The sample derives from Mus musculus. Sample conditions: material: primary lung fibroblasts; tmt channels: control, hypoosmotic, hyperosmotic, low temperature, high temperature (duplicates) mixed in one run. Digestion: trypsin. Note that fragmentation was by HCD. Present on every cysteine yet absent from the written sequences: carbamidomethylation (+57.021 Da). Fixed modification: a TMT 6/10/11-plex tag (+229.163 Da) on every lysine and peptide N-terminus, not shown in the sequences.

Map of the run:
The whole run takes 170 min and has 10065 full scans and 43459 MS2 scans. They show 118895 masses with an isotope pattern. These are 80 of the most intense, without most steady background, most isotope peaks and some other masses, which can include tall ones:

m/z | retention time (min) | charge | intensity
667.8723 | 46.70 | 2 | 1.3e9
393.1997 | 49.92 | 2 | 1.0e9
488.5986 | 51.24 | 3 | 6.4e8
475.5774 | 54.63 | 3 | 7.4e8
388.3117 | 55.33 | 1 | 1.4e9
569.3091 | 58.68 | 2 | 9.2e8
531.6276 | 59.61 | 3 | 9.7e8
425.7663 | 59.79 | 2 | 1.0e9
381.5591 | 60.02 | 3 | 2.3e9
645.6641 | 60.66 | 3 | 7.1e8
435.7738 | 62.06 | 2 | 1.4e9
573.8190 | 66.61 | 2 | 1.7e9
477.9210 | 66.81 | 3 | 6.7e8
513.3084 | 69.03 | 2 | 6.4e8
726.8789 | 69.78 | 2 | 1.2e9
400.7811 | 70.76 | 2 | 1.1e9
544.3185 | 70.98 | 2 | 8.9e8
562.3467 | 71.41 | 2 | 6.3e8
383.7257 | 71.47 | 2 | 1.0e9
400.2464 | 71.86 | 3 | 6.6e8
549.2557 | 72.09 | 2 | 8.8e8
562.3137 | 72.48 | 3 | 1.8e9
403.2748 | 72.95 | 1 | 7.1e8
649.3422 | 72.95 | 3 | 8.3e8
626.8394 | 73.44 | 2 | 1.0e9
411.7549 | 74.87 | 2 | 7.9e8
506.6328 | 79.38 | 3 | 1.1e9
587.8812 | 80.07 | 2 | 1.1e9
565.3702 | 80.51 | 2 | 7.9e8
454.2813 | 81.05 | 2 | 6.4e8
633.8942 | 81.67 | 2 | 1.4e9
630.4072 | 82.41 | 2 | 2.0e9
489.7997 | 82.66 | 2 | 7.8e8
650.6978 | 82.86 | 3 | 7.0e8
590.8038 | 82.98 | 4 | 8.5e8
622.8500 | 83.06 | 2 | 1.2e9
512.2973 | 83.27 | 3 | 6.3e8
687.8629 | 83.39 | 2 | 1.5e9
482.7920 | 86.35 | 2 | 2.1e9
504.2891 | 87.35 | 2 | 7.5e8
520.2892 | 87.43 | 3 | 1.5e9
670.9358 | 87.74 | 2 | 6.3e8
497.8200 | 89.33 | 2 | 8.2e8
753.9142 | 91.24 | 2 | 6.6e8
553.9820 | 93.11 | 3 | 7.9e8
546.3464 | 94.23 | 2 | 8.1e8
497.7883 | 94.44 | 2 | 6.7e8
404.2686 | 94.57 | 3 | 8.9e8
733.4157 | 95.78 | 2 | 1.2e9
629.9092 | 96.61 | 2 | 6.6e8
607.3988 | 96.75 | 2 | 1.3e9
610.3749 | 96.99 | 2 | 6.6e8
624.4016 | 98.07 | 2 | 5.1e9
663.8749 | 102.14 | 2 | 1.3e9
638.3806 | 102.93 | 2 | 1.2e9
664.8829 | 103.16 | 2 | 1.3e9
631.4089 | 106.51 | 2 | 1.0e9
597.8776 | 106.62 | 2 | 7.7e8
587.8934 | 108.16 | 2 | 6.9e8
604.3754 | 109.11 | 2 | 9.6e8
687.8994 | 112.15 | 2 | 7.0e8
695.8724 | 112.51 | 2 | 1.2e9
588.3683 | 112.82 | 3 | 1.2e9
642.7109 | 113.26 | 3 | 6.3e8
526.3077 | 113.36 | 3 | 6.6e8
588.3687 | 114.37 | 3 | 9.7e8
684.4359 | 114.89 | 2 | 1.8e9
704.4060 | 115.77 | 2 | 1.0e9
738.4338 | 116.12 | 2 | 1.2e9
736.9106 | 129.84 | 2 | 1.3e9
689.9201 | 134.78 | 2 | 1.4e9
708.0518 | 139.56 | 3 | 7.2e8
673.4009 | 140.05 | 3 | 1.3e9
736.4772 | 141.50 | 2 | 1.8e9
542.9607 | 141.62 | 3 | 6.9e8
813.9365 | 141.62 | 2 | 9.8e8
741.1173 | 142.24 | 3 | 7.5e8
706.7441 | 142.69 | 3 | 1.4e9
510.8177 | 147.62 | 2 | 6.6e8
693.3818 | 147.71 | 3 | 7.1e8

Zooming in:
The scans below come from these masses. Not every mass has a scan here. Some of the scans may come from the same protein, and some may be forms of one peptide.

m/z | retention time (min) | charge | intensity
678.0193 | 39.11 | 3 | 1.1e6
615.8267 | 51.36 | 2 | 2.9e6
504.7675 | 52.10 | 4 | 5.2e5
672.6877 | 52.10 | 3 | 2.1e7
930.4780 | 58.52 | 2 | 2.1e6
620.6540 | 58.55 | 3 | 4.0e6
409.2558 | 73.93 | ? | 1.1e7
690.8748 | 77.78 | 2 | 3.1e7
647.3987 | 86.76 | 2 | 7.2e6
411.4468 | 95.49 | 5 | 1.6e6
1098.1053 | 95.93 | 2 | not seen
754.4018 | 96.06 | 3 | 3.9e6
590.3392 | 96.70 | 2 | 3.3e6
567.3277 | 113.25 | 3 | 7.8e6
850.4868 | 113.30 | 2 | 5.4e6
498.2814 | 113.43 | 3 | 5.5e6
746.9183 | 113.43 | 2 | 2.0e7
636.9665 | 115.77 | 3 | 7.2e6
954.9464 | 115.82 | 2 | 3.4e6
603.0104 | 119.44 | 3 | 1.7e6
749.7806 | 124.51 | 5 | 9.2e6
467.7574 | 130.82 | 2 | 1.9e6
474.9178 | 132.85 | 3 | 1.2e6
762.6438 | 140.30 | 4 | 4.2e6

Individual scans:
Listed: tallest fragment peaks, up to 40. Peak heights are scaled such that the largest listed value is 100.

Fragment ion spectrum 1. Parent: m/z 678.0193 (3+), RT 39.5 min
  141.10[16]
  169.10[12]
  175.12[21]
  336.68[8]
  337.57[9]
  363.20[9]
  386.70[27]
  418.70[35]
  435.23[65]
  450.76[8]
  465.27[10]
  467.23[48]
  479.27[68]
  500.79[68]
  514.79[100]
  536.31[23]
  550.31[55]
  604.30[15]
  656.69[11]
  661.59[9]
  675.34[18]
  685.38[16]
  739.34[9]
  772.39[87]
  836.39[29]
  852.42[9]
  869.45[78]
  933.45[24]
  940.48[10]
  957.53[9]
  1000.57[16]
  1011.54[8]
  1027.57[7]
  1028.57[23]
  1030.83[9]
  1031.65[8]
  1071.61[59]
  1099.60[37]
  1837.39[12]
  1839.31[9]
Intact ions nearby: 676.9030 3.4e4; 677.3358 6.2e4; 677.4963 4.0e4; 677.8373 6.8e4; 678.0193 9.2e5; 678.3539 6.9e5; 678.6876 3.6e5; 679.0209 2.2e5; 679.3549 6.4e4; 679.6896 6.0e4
Match: RNTTPTGAAPPAGM[Oxidation]TSTR [probable, 90%]
Peak identities: 514.79 [b8²⁺], 772.39 [y8-CH4SO], 869.45 [y9-CH4SO], 479.27 [b7²⁺], 435.23 [y9-CH4SO²⁺], 1071.61 [a9], 550.31 [b9²⁺], 467.23 [y9²⁺], 1099.60 [b9], 418.70 [y8²⁺], 836.39 [y8], 386.70 [y8-CH4SO²⁺], 933.45 [y9], 1028.57 [b8], 175.12 [y1], 675.34 [y7-CH4SO], 1000.57 [a8], 685.38 [b4-NH3], 141.10 [int AP-CO], 604.30 [y6-CH4SO], 169.10 [int AP], 656.69 [parent-CH4SO³⁺], 940.48 [y10-CH4SO], 957.53 [b7], 739.34 [y7], 363.20 [y3], 1011.54 [b8-NH3], 450.76 [b6²⁺]

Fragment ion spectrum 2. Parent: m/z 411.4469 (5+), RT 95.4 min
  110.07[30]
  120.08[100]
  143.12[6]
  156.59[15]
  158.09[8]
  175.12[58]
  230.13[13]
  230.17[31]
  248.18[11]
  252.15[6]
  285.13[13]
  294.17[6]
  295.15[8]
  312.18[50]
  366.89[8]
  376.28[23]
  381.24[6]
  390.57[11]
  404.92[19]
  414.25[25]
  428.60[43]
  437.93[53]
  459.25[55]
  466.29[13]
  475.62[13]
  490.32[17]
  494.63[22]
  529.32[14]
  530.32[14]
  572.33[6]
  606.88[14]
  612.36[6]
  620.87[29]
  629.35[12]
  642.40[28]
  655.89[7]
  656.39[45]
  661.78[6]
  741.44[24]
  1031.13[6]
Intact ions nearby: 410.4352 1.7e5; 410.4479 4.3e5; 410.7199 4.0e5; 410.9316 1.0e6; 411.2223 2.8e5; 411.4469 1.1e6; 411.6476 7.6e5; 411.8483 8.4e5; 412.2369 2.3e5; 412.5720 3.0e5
Match: EKRPEAAALGLFHR [secure, 99%]
Peak identities: 120.08 [imm(F)], 175.12 [y1], 459.25 [y3], 437.93 [b8³⁺], 312.18 [y2], 656.39 [b8²⁺], 230.17 [whole tag], 110.07 [imm(H)], 620.87 [b7²⁺], 414.25 [b7³⁺], 741.44 [b10²⁺], 494.63 [b10³⁺], 156.59 [y2²⁺], 475.62 [b9³⁺], 230.13 [y3²⁺], 285.13 [int FH], 629.35 [y5], 390.57 [b6³⁺], 158.09 [y1-NH3], 295.15 [y2-NH3], 366.89 [b5³⁺], 612.36 [b7-NH3²⁺], 572.33 [y4], 294.17 [y2-H2O]

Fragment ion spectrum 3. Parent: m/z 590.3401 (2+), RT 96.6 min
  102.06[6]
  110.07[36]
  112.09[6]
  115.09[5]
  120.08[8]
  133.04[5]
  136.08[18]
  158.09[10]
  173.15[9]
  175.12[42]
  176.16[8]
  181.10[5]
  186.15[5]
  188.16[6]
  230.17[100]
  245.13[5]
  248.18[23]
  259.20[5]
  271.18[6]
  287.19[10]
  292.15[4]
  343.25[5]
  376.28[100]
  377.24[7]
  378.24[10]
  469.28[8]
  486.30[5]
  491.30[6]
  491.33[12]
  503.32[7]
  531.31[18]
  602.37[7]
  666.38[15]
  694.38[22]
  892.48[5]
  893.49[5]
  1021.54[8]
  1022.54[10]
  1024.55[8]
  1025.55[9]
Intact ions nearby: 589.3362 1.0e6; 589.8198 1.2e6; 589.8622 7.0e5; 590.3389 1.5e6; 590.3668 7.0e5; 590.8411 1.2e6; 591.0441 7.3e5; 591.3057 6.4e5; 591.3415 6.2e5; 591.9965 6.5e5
Match: GPFYPTLR [secure, 98%]
Peak identities: 230.17 [whole tag], 175.12 [y1], 694.38 [b4], 136.08 [imm(Y)], 531.31 [b3], 666.38 [a4], 287.19 [b1], 158.09 [y1-NH3], 469.28 [y4-NH3], 120.08 [imm(F)], 503.32 [a3], 112.09 [imm(R-NH3)], 271.18 [y2-NH3], 259.20 [a1], 893.49 [y7], 486.30 [y4], 892.48 [b6]

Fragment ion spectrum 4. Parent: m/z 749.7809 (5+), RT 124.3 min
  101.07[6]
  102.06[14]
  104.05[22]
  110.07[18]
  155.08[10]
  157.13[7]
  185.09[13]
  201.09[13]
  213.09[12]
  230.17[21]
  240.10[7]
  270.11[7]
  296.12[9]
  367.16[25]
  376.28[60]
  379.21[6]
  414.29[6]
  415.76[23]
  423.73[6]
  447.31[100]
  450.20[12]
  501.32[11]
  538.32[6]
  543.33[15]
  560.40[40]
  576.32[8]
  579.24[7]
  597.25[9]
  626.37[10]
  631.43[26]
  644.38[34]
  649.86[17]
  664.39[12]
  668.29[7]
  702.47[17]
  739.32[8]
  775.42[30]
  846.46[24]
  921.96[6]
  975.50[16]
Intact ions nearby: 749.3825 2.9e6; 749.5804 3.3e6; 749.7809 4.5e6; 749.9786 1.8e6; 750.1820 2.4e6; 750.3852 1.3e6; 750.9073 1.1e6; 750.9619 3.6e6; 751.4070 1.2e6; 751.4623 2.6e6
Match: ALETMAEQTTDVVHSPSTDTTPGPDTEAALAK selected as M+2 [probable, 90%]
Peak identities: 447.31 [y2], 376.28 [y1], 560.40 [y3], 644.38 [b4], 775.42 [b5], 631.43 [y4], 367.16 [int PGPD], 846.46 [b6], 104.05 [imm(M)], 230.17 [whole tag], 110.07 [imm(H)], 702.47 [y5], 649.86 [y11²⁺], 975.50 [b7], 543.33 [b3], 102.06 [imm(E)], 185.09 [int SP], 201.09 [int AE], 213.09 [int PD], 626.37 [b4-H2O], 155.08 [int PG], 597.25 [int PGPDTE], 270.11 [int GPD], 414.29 [b2], 101.07 [imm(Q)], 921.96 [b15²⁺]

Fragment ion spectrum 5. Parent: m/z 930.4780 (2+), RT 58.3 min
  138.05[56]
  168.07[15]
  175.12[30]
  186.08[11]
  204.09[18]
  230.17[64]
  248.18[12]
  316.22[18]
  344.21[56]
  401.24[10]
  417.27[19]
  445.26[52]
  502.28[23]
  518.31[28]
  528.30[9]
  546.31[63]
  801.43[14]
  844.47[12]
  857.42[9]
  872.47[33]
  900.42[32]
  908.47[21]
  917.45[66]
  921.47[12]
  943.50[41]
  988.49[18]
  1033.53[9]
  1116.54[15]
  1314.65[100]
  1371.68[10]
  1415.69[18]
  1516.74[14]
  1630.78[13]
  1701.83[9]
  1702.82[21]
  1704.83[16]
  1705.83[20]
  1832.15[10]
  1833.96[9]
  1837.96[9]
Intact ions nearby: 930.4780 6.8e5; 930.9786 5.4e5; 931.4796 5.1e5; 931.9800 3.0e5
Match: NTTPTGAAPPAGMTSTR [secure, 99%]
Peak identities: 1314.65 [y14], 917.45 [y9], 230.17 [whole tag], 546.31 [b3], 344.21 [b1], 445.26 [b2], 943.50 [b8], 872.47 [b7], 900.42 [y9-NH3], 175.12 [y1], 518.31 [a3], 417.27 [a2], 988.49 [y10], 1415.69 [y15], 316.22 [a1], 1116.54 [y12], 801.43 [b6], 1516.74 [y16], 844.47 [a7], 921.47 [parent-H2O²⁺], 528.30 [b3-H2O]

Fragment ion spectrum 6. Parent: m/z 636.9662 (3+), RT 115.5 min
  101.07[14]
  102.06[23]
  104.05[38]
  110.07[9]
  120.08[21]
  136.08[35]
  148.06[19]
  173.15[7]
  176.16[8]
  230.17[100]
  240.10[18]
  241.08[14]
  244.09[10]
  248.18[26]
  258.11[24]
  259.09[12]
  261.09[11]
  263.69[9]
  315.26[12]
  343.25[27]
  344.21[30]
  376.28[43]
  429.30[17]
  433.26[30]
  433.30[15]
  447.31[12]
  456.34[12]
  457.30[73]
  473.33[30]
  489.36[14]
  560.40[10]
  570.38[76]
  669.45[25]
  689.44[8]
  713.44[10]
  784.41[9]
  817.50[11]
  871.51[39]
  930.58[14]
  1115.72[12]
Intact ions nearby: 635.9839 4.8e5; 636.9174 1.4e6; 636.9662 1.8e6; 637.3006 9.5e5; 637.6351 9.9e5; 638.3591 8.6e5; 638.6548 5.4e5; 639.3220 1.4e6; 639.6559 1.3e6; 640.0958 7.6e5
Match: NILVSDMEMNEQQE [probable, 90%]
Peak identities: 230.17 [whole tag], 570.38 [b3], 457.30 [b2], 871.51 [b6], 104.05 [imm(M)], 344.21 [b1], 669.45 [b4], 258.11 [y2-H2O], 102.06 [imm(E)], 148.06 [y1], 429.30 [a2], 101.07 [imm(Q)], 259.09 [y2-NH3]

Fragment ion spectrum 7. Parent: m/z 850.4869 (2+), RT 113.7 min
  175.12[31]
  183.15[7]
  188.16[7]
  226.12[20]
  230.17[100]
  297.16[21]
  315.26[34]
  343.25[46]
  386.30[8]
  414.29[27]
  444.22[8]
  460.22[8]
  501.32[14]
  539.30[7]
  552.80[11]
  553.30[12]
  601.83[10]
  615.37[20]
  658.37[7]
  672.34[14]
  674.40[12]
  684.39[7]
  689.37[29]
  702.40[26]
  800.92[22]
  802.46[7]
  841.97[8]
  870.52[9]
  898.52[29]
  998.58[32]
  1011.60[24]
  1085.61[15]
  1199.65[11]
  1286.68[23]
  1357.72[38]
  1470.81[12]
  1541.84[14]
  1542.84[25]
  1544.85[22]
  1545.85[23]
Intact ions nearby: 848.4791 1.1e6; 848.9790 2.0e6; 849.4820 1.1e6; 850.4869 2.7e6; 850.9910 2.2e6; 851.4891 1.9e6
Match: LASNSPVLPQAFAR [secure, 99%]
Peak identities: 230.17 [whole tag], 343.25 [b1], 1357.72 [y13], 315.26 [a1], 998.58 [y9], 175.12 [y1], 689.37 [y6], 898.52 [b7], 414.29 [b2], 702.40 [b5], 1011.60 [b8], 1286.68 [y12], 297.16 [int PQA], 226.12 [int PQ], 615.37 [b4], 1085.61 [y10], 672.34 [y6-NH3], 501.32 [b3], 674.40 [a5], 1199.65 [y11], 870.52 [a7], 841.97 [parent-NH3²⁺], 444.22 [int PQAF], 386.30 [a2], 802.46 [y7], 684.39 [b5-H2O]

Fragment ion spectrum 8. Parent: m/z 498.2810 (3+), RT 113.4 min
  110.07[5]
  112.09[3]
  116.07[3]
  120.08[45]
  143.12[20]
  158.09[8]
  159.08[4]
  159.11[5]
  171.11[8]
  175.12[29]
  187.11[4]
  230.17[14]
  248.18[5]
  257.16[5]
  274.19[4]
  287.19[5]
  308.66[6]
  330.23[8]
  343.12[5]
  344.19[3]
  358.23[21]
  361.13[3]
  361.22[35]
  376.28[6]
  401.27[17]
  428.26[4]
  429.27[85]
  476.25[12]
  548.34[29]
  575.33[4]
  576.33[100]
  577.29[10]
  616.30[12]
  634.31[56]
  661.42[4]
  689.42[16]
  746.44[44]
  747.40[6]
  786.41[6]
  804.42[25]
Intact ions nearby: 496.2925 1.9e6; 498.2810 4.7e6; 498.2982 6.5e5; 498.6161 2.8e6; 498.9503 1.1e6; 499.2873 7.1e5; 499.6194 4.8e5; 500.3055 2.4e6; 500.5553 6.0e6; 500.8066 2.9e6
Match: GAAFLGLGTDSVR [secure, 99%]
Peak identities: 576.33 [b4], 429.27 [b3], 634.31 [y6], 120.08 [imm(F)], 746.44 [b6], 361.22 [y3], 548.34 [a4], 175.12 [y1], 804.42 [y8], 358.23 [b2], 143.12 [int LG-CO], 401.27 [a3], 689.42 [b5], 230.17 [whole tag], 476.25 [y4], 616.30 [y6-H2O], 577.29 [y5], 330.23 [a2], 158.09 [y1-NH3], 171.11 [int LG], 747.40 [y7], 308.66 [y6-H2O²⁺], 786.41 [y8-H2O], 159.11 [int SV-CO], 257.16 [y2-NH3], 287.19 [b1], 159.08 [int GT], 661.42 [a5], 274.19 [y2], 187.11 [int SV], 361.13 [int GTDS], 344.19 [y3-NH3], 112.09 [imm(R-NH3)]

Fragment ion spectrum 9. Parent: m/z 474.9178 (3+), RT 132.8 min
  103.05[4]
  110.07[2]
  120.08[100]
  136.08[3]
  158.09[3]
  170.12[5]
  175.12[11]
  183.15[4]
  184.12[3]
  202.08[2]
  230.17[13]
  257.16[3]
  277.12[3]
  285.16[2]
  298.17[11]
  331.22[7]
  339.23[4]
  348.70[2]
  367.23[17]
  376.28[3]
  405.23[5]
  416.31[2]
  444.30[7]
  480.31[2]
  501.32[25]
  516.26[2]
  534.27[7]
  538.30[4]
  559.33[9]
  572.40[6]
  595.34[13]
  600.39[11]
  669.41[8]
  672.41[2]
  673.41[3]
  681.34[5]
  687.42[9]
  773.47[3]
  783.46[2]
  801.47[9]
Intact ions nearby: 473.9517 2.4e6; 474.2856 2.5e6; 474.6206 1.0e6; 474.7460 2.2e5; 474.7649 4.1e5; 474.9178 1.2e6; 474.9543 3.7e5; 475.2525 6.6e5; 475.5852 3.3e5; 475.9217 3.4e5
Match: HLDFFEMVR [secure, 99%]
Peak identities: 120.08 [imm(F)], 367.23 [b1], 595.34 [b3], 230.17 [whole tag], 298.17 [b3²⁺], 175.12 [y1], 534.27 [y4], 681.34 [y5], 405.23 [y3], 339.23 [a1], 257.16 [y2-NH3], 277.12 [int FE], 158.09 [y1-NH3], 184.12 [b1²⁺], 480.31 [b2], 516.26 [y4-H2O], 110.07 [imm(H)]

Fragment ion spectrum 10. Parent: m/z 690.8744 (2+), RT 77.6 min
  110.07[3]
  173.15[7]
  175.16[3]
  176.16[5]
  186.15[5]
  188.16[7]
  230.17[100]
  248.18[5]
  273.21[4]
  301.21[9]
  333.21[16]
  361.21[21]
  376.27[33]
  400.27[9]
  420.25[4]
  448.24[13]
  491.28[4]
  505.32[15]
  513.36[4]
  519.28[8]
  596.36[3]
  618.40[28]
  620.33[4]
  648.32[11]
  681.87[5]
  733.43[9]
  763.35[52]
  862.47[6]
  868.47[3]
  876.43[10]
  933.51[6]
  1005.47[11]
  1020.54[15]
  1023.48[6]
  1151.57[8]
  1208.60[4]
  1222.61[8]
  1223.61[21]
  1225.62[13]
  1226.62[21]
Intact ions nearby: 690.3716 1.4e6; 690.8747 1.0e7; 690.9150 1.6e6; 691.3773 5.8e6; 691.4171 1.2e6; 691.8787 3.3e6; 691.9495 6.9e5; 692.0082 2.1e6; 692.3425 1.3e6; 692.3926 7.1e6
Match: MSAEDIEK [secure, 99%]
Peak identities: 230.17 [whole tag], 763.35 [b5], 376.27 [y1], 618.40 [y3], 361.21 [b1], 333.21 [a1], 1020.54 [y7], 505.32 [y2], 448.24 [b2], 648.32 [b4], 1005.47 [b7], 876.43 [b6], 733.43 [y4], 519.28 [b3], 933.51 [y6], 862.47 [y5], 681.87 [parent-H2O²⁺], 420.25 [a2], 620.33 [a4], 491.28 [a3]

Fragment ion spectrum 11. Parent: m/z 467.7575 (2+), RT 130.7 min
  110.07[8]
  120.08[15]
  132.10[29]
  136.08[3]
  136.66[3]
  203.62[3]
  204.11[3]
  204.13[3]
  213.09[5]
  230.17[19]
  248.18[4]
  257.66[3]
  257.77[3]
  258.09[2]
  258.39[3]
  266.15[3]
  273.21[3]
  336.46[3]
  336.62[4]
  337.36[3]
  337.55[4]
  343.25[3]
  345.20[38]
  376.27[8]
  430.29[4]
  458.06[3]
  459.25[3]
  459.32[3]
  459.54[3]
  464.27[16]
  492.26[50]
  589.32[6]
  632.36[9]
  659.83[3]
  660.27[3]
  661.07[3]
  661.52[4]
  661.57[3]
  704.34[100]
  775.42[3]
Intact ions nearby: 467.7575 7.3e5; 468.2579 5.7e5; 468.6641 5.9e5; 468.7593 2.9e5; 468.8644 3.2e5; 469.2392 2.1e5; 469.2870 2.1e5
Match: no peptide assigned

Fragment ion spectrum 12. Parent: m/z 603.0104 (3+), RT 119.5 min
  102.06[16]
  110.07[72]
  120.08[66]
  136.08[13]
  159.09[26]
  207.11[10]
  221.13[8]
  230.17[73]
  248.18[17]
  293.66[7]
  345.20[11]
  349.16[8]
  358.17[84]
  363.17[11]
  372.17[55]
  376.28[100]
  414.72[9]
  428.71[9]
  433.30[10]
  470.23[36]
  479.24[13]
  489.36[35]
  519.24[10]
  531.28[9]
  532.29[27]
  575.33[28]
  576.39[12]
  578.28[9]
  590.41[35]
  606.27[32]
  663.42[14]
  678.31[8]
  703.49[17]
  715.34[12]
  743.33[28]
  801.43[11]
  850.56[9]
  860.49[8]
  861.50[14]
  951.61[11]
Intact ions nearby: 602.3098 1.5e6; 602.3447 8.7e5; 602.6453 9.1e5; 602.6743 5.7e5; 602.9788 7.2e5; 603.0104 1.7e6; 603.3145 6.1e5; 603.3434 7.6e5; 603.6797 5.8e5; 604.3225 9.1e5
Match: ECSHITFLTIK [secure, 99%]
Peak identities: 376.28 [y1], 230.17 [whole tag], 110.07 [imm(H)], 120.08 [imm(F)], 372.17 [b4²⁺], 470.23 [b6-H2O²⁺], 489.36 [y2], 590.41 [y3], 606.27 [b3], 743.33 [b4], 703.49 [y4], 102.06 [imm(E)], 479.24 [b6²⁺], 715.34 [a4], 363.17 [b4-H2O²⁺], 951.61 [y6], 519.24 [b2], 428.71 [b5²⁺], 850.56 [y5], 578.28 [a3]

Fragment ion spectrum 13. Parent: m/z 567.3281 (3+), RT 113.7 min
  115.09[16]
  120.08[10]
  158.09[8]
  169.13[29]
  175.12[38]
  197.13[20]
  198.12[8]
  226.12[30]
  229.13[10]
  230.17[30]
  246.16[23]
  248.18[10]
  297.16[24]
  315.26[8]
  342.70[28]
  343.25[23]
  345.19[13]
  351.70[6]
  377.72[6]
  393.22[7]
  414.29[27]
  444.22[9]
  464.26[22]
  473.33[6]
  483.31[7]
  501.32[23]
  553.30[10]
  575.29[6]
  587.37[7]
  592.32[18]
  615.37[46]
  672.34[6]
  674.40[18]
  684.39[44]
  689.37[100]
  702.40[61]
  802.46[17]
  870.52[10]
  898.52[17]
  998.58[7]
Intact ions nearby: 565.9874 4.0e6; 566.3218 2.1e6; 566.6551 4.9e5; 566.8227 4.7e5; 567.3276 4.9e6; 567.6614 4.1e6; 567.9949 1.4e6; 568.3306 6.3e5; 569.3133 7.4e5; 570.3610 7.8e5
The same neutral mass as scan 7, at another charge and at about the same time. Recurring here: scan 7's b3, b4, b5, b7, y1, y6, y7 and y9.
Match: LASNSPVLPQAFAR [secure, 99%]
Peak identities: 689.37 [y6], 702.40 [b5], 615.37 [b4], 684.39 [b5-H2O], 175.12 [y1], 226.12 [int PQ], 230.17 [whole tag], 169.13 [int PV-CO], 414.29 [b2], 297.16 [int PQA], 246.16 [y2], 501.32 [b3], 343.25 [b1], 464.26 [y4], 197.13 [int PV], 674.40 [a5], 592.32 [y5], 898.52 [b7], 802.46 [y7], 345.19 [y6²⁺], 120.08 [imm(F)], 870.52 [a7], 229.13 [y2-NH3], 444.22 [int PQAF], 315.26 [a1], 198.12 [int PQ-CO], 158.09 [y1-NH3], 483.31 [b3-H2O], 587.37 [a4], 998.58 [y9], 393.22 [y3], 473.33 [a3], 672.34 [y6-NH3], 575.29 [y5-NH3]

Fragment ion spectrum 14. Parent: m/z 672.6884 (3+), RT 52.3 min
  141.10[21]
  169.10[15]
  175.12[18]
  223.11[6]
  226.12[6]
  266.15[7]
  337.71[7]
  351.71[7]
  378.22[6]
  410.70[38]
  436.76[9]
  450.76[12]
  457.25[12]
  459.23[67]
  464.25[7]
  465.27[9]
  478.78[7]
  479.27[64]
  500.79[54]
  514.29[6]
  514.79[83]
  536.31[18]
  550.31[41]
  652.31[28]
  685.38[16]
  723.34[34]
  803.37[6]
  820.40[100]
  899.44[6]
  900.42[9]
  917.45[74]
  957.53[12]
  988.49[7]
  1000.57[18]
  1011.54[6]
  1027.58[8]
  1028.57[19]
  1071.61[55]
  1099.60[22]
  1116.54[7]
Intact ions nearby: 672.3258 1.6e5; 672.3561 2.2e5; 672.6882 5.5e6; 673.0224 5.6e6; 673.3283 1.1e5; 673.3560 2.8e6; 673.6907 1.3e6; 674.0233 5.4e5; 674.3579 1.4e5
Compared with scan 1, the neutral mass is about 15.99 Da lighter. The peaks in common include scan 1's b6²⁺, b7, b7²⁺, b8, b8²⁺, b9, b9²⁺ and y1. Shifted by that mass, divided by the ion's charge: that scan's y7 to 723.34, y8 to 820.40, y8²⁺ to 410.70, y9 to 917.45, y9²⁺ to 459.23.
Match: RNTTPTGAAPPAGMTSTR [secure, 99%]
Peak identities: 820.40 [y8], 514.79 [b8²⁺], 917.45 [y9], 459.23 [y9²⁺], 479.27 [b7²⁺], 1071.61 [a9], 550.31 [b9²⁺], 410.70 [y8²⁺], 723.34 [y7], 652.31 [y6], 1099.60 [b9], 141.10 [int AP-CO], 1028.57 [b8], 1000.57 [a8], 175.12 [y1], 685.38 [b4-NH3], 169.10 [int AP], 450.76 [b6²⁺], 957.53 [b7], 900.42 [y9-NH3], 988.49 [y10], 464.25 [y4], 351.71 [b4²⁺], 1116.54 [y12], 266.15 [int APP], 226.12 [int PAG], 1011.54 [b8-NH3], 803.37 [y8-NH3], 899.44 [y9-H2O]

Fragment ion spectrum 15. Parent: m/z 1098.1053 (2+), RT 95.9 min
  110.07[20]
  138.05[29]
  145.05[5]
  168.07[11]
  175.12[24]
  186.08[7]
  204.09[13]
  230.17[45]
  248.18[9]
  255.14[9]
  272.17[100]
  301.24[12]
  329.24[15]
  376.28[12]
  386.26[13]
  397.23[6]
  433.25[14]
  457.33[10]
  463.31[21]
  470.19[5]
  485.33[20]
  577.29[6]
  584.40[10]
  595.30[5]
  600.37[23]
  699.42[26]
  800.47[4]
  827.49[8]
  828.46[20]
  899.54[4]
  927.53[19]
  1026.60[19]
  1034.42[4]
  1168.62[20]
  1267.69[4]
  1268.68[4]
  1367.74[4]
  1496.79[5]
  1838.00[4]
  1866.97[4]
Match: VGVVDEVVPEDQVHSK selected as M+1 [probable, 90%]
Peak identities: 230.17 [whole tag], 699.42 [b5], 600.37 [y3], 463.31 [y2], 828.46 [b6], 110.07 [imm(H)], 1168.62 [y8], 485.33 [b3], 927.53 [b7], 1026.60 [b8], 329.24 [b1], 386.26 [b2], 301.24 [a1], 376.28 [y1], 457.33 [a3], 584.40 [b4], 827.49 [y5], 470.19 [int PEDQ], 1268.68 [y9 iso1], 800.47 [a6], 1267.69 [y9], 899.54 [a7]

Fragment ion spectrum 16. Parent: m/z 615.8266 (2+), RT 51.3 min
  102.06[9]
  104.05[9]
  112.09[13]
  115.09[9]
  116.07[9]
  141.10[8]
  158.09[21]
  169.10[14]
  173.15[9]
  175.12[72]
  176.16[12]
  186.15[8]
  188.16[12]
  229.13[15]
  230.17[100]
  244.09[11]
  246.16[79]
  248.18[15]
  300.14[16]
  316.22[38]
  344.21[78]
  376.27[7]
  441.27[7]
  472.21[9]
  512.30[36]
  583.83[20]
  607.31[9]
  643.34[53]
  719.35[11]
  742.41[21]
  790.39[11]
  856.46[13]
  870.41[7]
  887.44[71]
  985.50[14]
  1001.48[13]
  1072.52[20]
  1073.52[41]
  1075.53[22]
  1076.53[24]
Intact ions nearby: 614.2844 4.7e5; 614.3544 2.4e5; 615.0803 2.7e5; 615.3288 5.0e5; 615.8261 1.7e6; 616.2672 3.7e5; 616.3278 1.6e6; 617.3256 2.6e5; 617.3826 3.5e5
Match: NPAMVNEAR [secure, 99%]
Peak identities: 230.17 [whole tag], 246.16 [y2], 344.21 [b1], 175.12 [y1], 887.44 [y8], 643.34 [b4], 316.22 [a1], 512.30 [b3], 742.41 [b5], 158.09 [y1-NH3], 300.14 [int PAM], 229.13 [y2-NH3], 985.50 [b7], 169.10 [int PA], 112.09 [imm(R-NH3)], 856.46 [b6], 244.09 [int NE], 719.35 [y6], 790.39 [y7], 607.31 [parent-NH3²⁺], 472.21 [y4-NH3], 104.05 [imm(M)], 102.06 [imm(E)], 141.10 [int PA-CO], 441.27 [b2], 870.41 [y8-NH3]

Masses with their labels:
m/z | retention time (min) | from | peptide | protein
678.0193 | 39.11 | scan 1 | RNTTPTGAAPPAGM[Oxidation]TSTR | Map4
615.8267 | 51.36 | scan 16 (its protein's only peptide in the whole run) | NPAMVNEAR | Mthfr (rests on one peptide)
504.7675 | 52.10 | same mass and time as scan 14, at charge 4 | RNTTPTGAAPPAGMTSTR | Map4
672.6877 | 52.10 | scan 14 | RNTTPTGAAPPAGMTSTR | Map4
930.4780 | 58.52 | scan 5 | NTTPTGAAPPAGMTSTR | Map4
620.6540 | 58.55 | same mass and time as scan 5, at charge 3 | NTTPTGAAPPAGMTSTR | Map4
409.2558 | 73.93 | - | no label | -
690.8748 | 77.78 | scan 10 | MSAEDIEK | Mcts1
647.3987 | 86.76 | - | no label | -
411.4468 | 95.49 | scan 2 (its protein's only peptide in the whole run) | EKRPEAAALGLFHR | Ccdc51 (rests on one peptide)
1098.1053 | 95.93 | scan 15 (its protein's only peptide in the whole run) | VGVVDEVVPEDQVHSK selected as M+1 | Eci1 (rests on one peptide)
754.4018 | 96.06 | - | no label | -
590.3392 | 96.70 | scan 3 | GPFYPTLR | Mcts1 (or a close relative)
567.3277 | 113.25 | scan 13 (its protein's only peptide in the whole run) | LASNSPVLPQAFAR | Psmd9 (rests on one peptide)
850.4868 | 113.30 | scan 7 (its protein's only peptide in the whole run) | LASNSPVLPQAFAR | Psmd9 (rests on one peptide)
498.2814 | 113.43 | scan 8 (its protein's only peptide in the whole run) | GAAFLGLGTDSVR | Csad (rests on one peptide)
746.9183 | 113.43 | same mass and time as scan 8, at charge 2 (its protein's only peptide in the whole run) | GAAFLGLGTDSVR | Csad (rests on one peptide)
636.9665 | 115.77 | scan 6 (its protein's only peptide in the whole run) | NILVSDMEMNEQQE | Mrc2 (rests on one peptide)
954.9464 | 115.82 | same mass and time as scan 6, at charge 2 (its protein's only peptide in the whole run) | NILVSDMEMNEQQE | Mrc2 (rests on one peptide)
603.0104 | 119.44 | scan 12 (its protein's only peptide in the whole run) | ECSHITFLTIK | Ctsa (rests on one peptide)
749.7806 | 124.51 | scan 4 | ALETMAEQTTDVVHSPSTDTTPGPDTEAALAK selected as M+2 | Map4
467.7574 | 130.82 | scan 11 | no label | -
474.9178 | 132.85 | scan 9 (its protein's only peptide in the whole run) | HLDFFEMVR | Daam2 (rests on one peptide)
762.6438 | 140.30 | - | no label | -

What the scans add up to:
- Scans 1, 4, 5 and 14: 3 peptides of Microtubule-associated protein 4 (Map4, P27546). These scans cover residues 240-271 and 844-861 of its 1125 residues.
- Scans 3 and 10: 2 peptides of Malignant T-cell-amplified sequence 1 (Mcts1, Q9DB27). These scans cover residues 76-83 and 150-157 of its 181 residues. 1 of the peptides could also come from a close relative.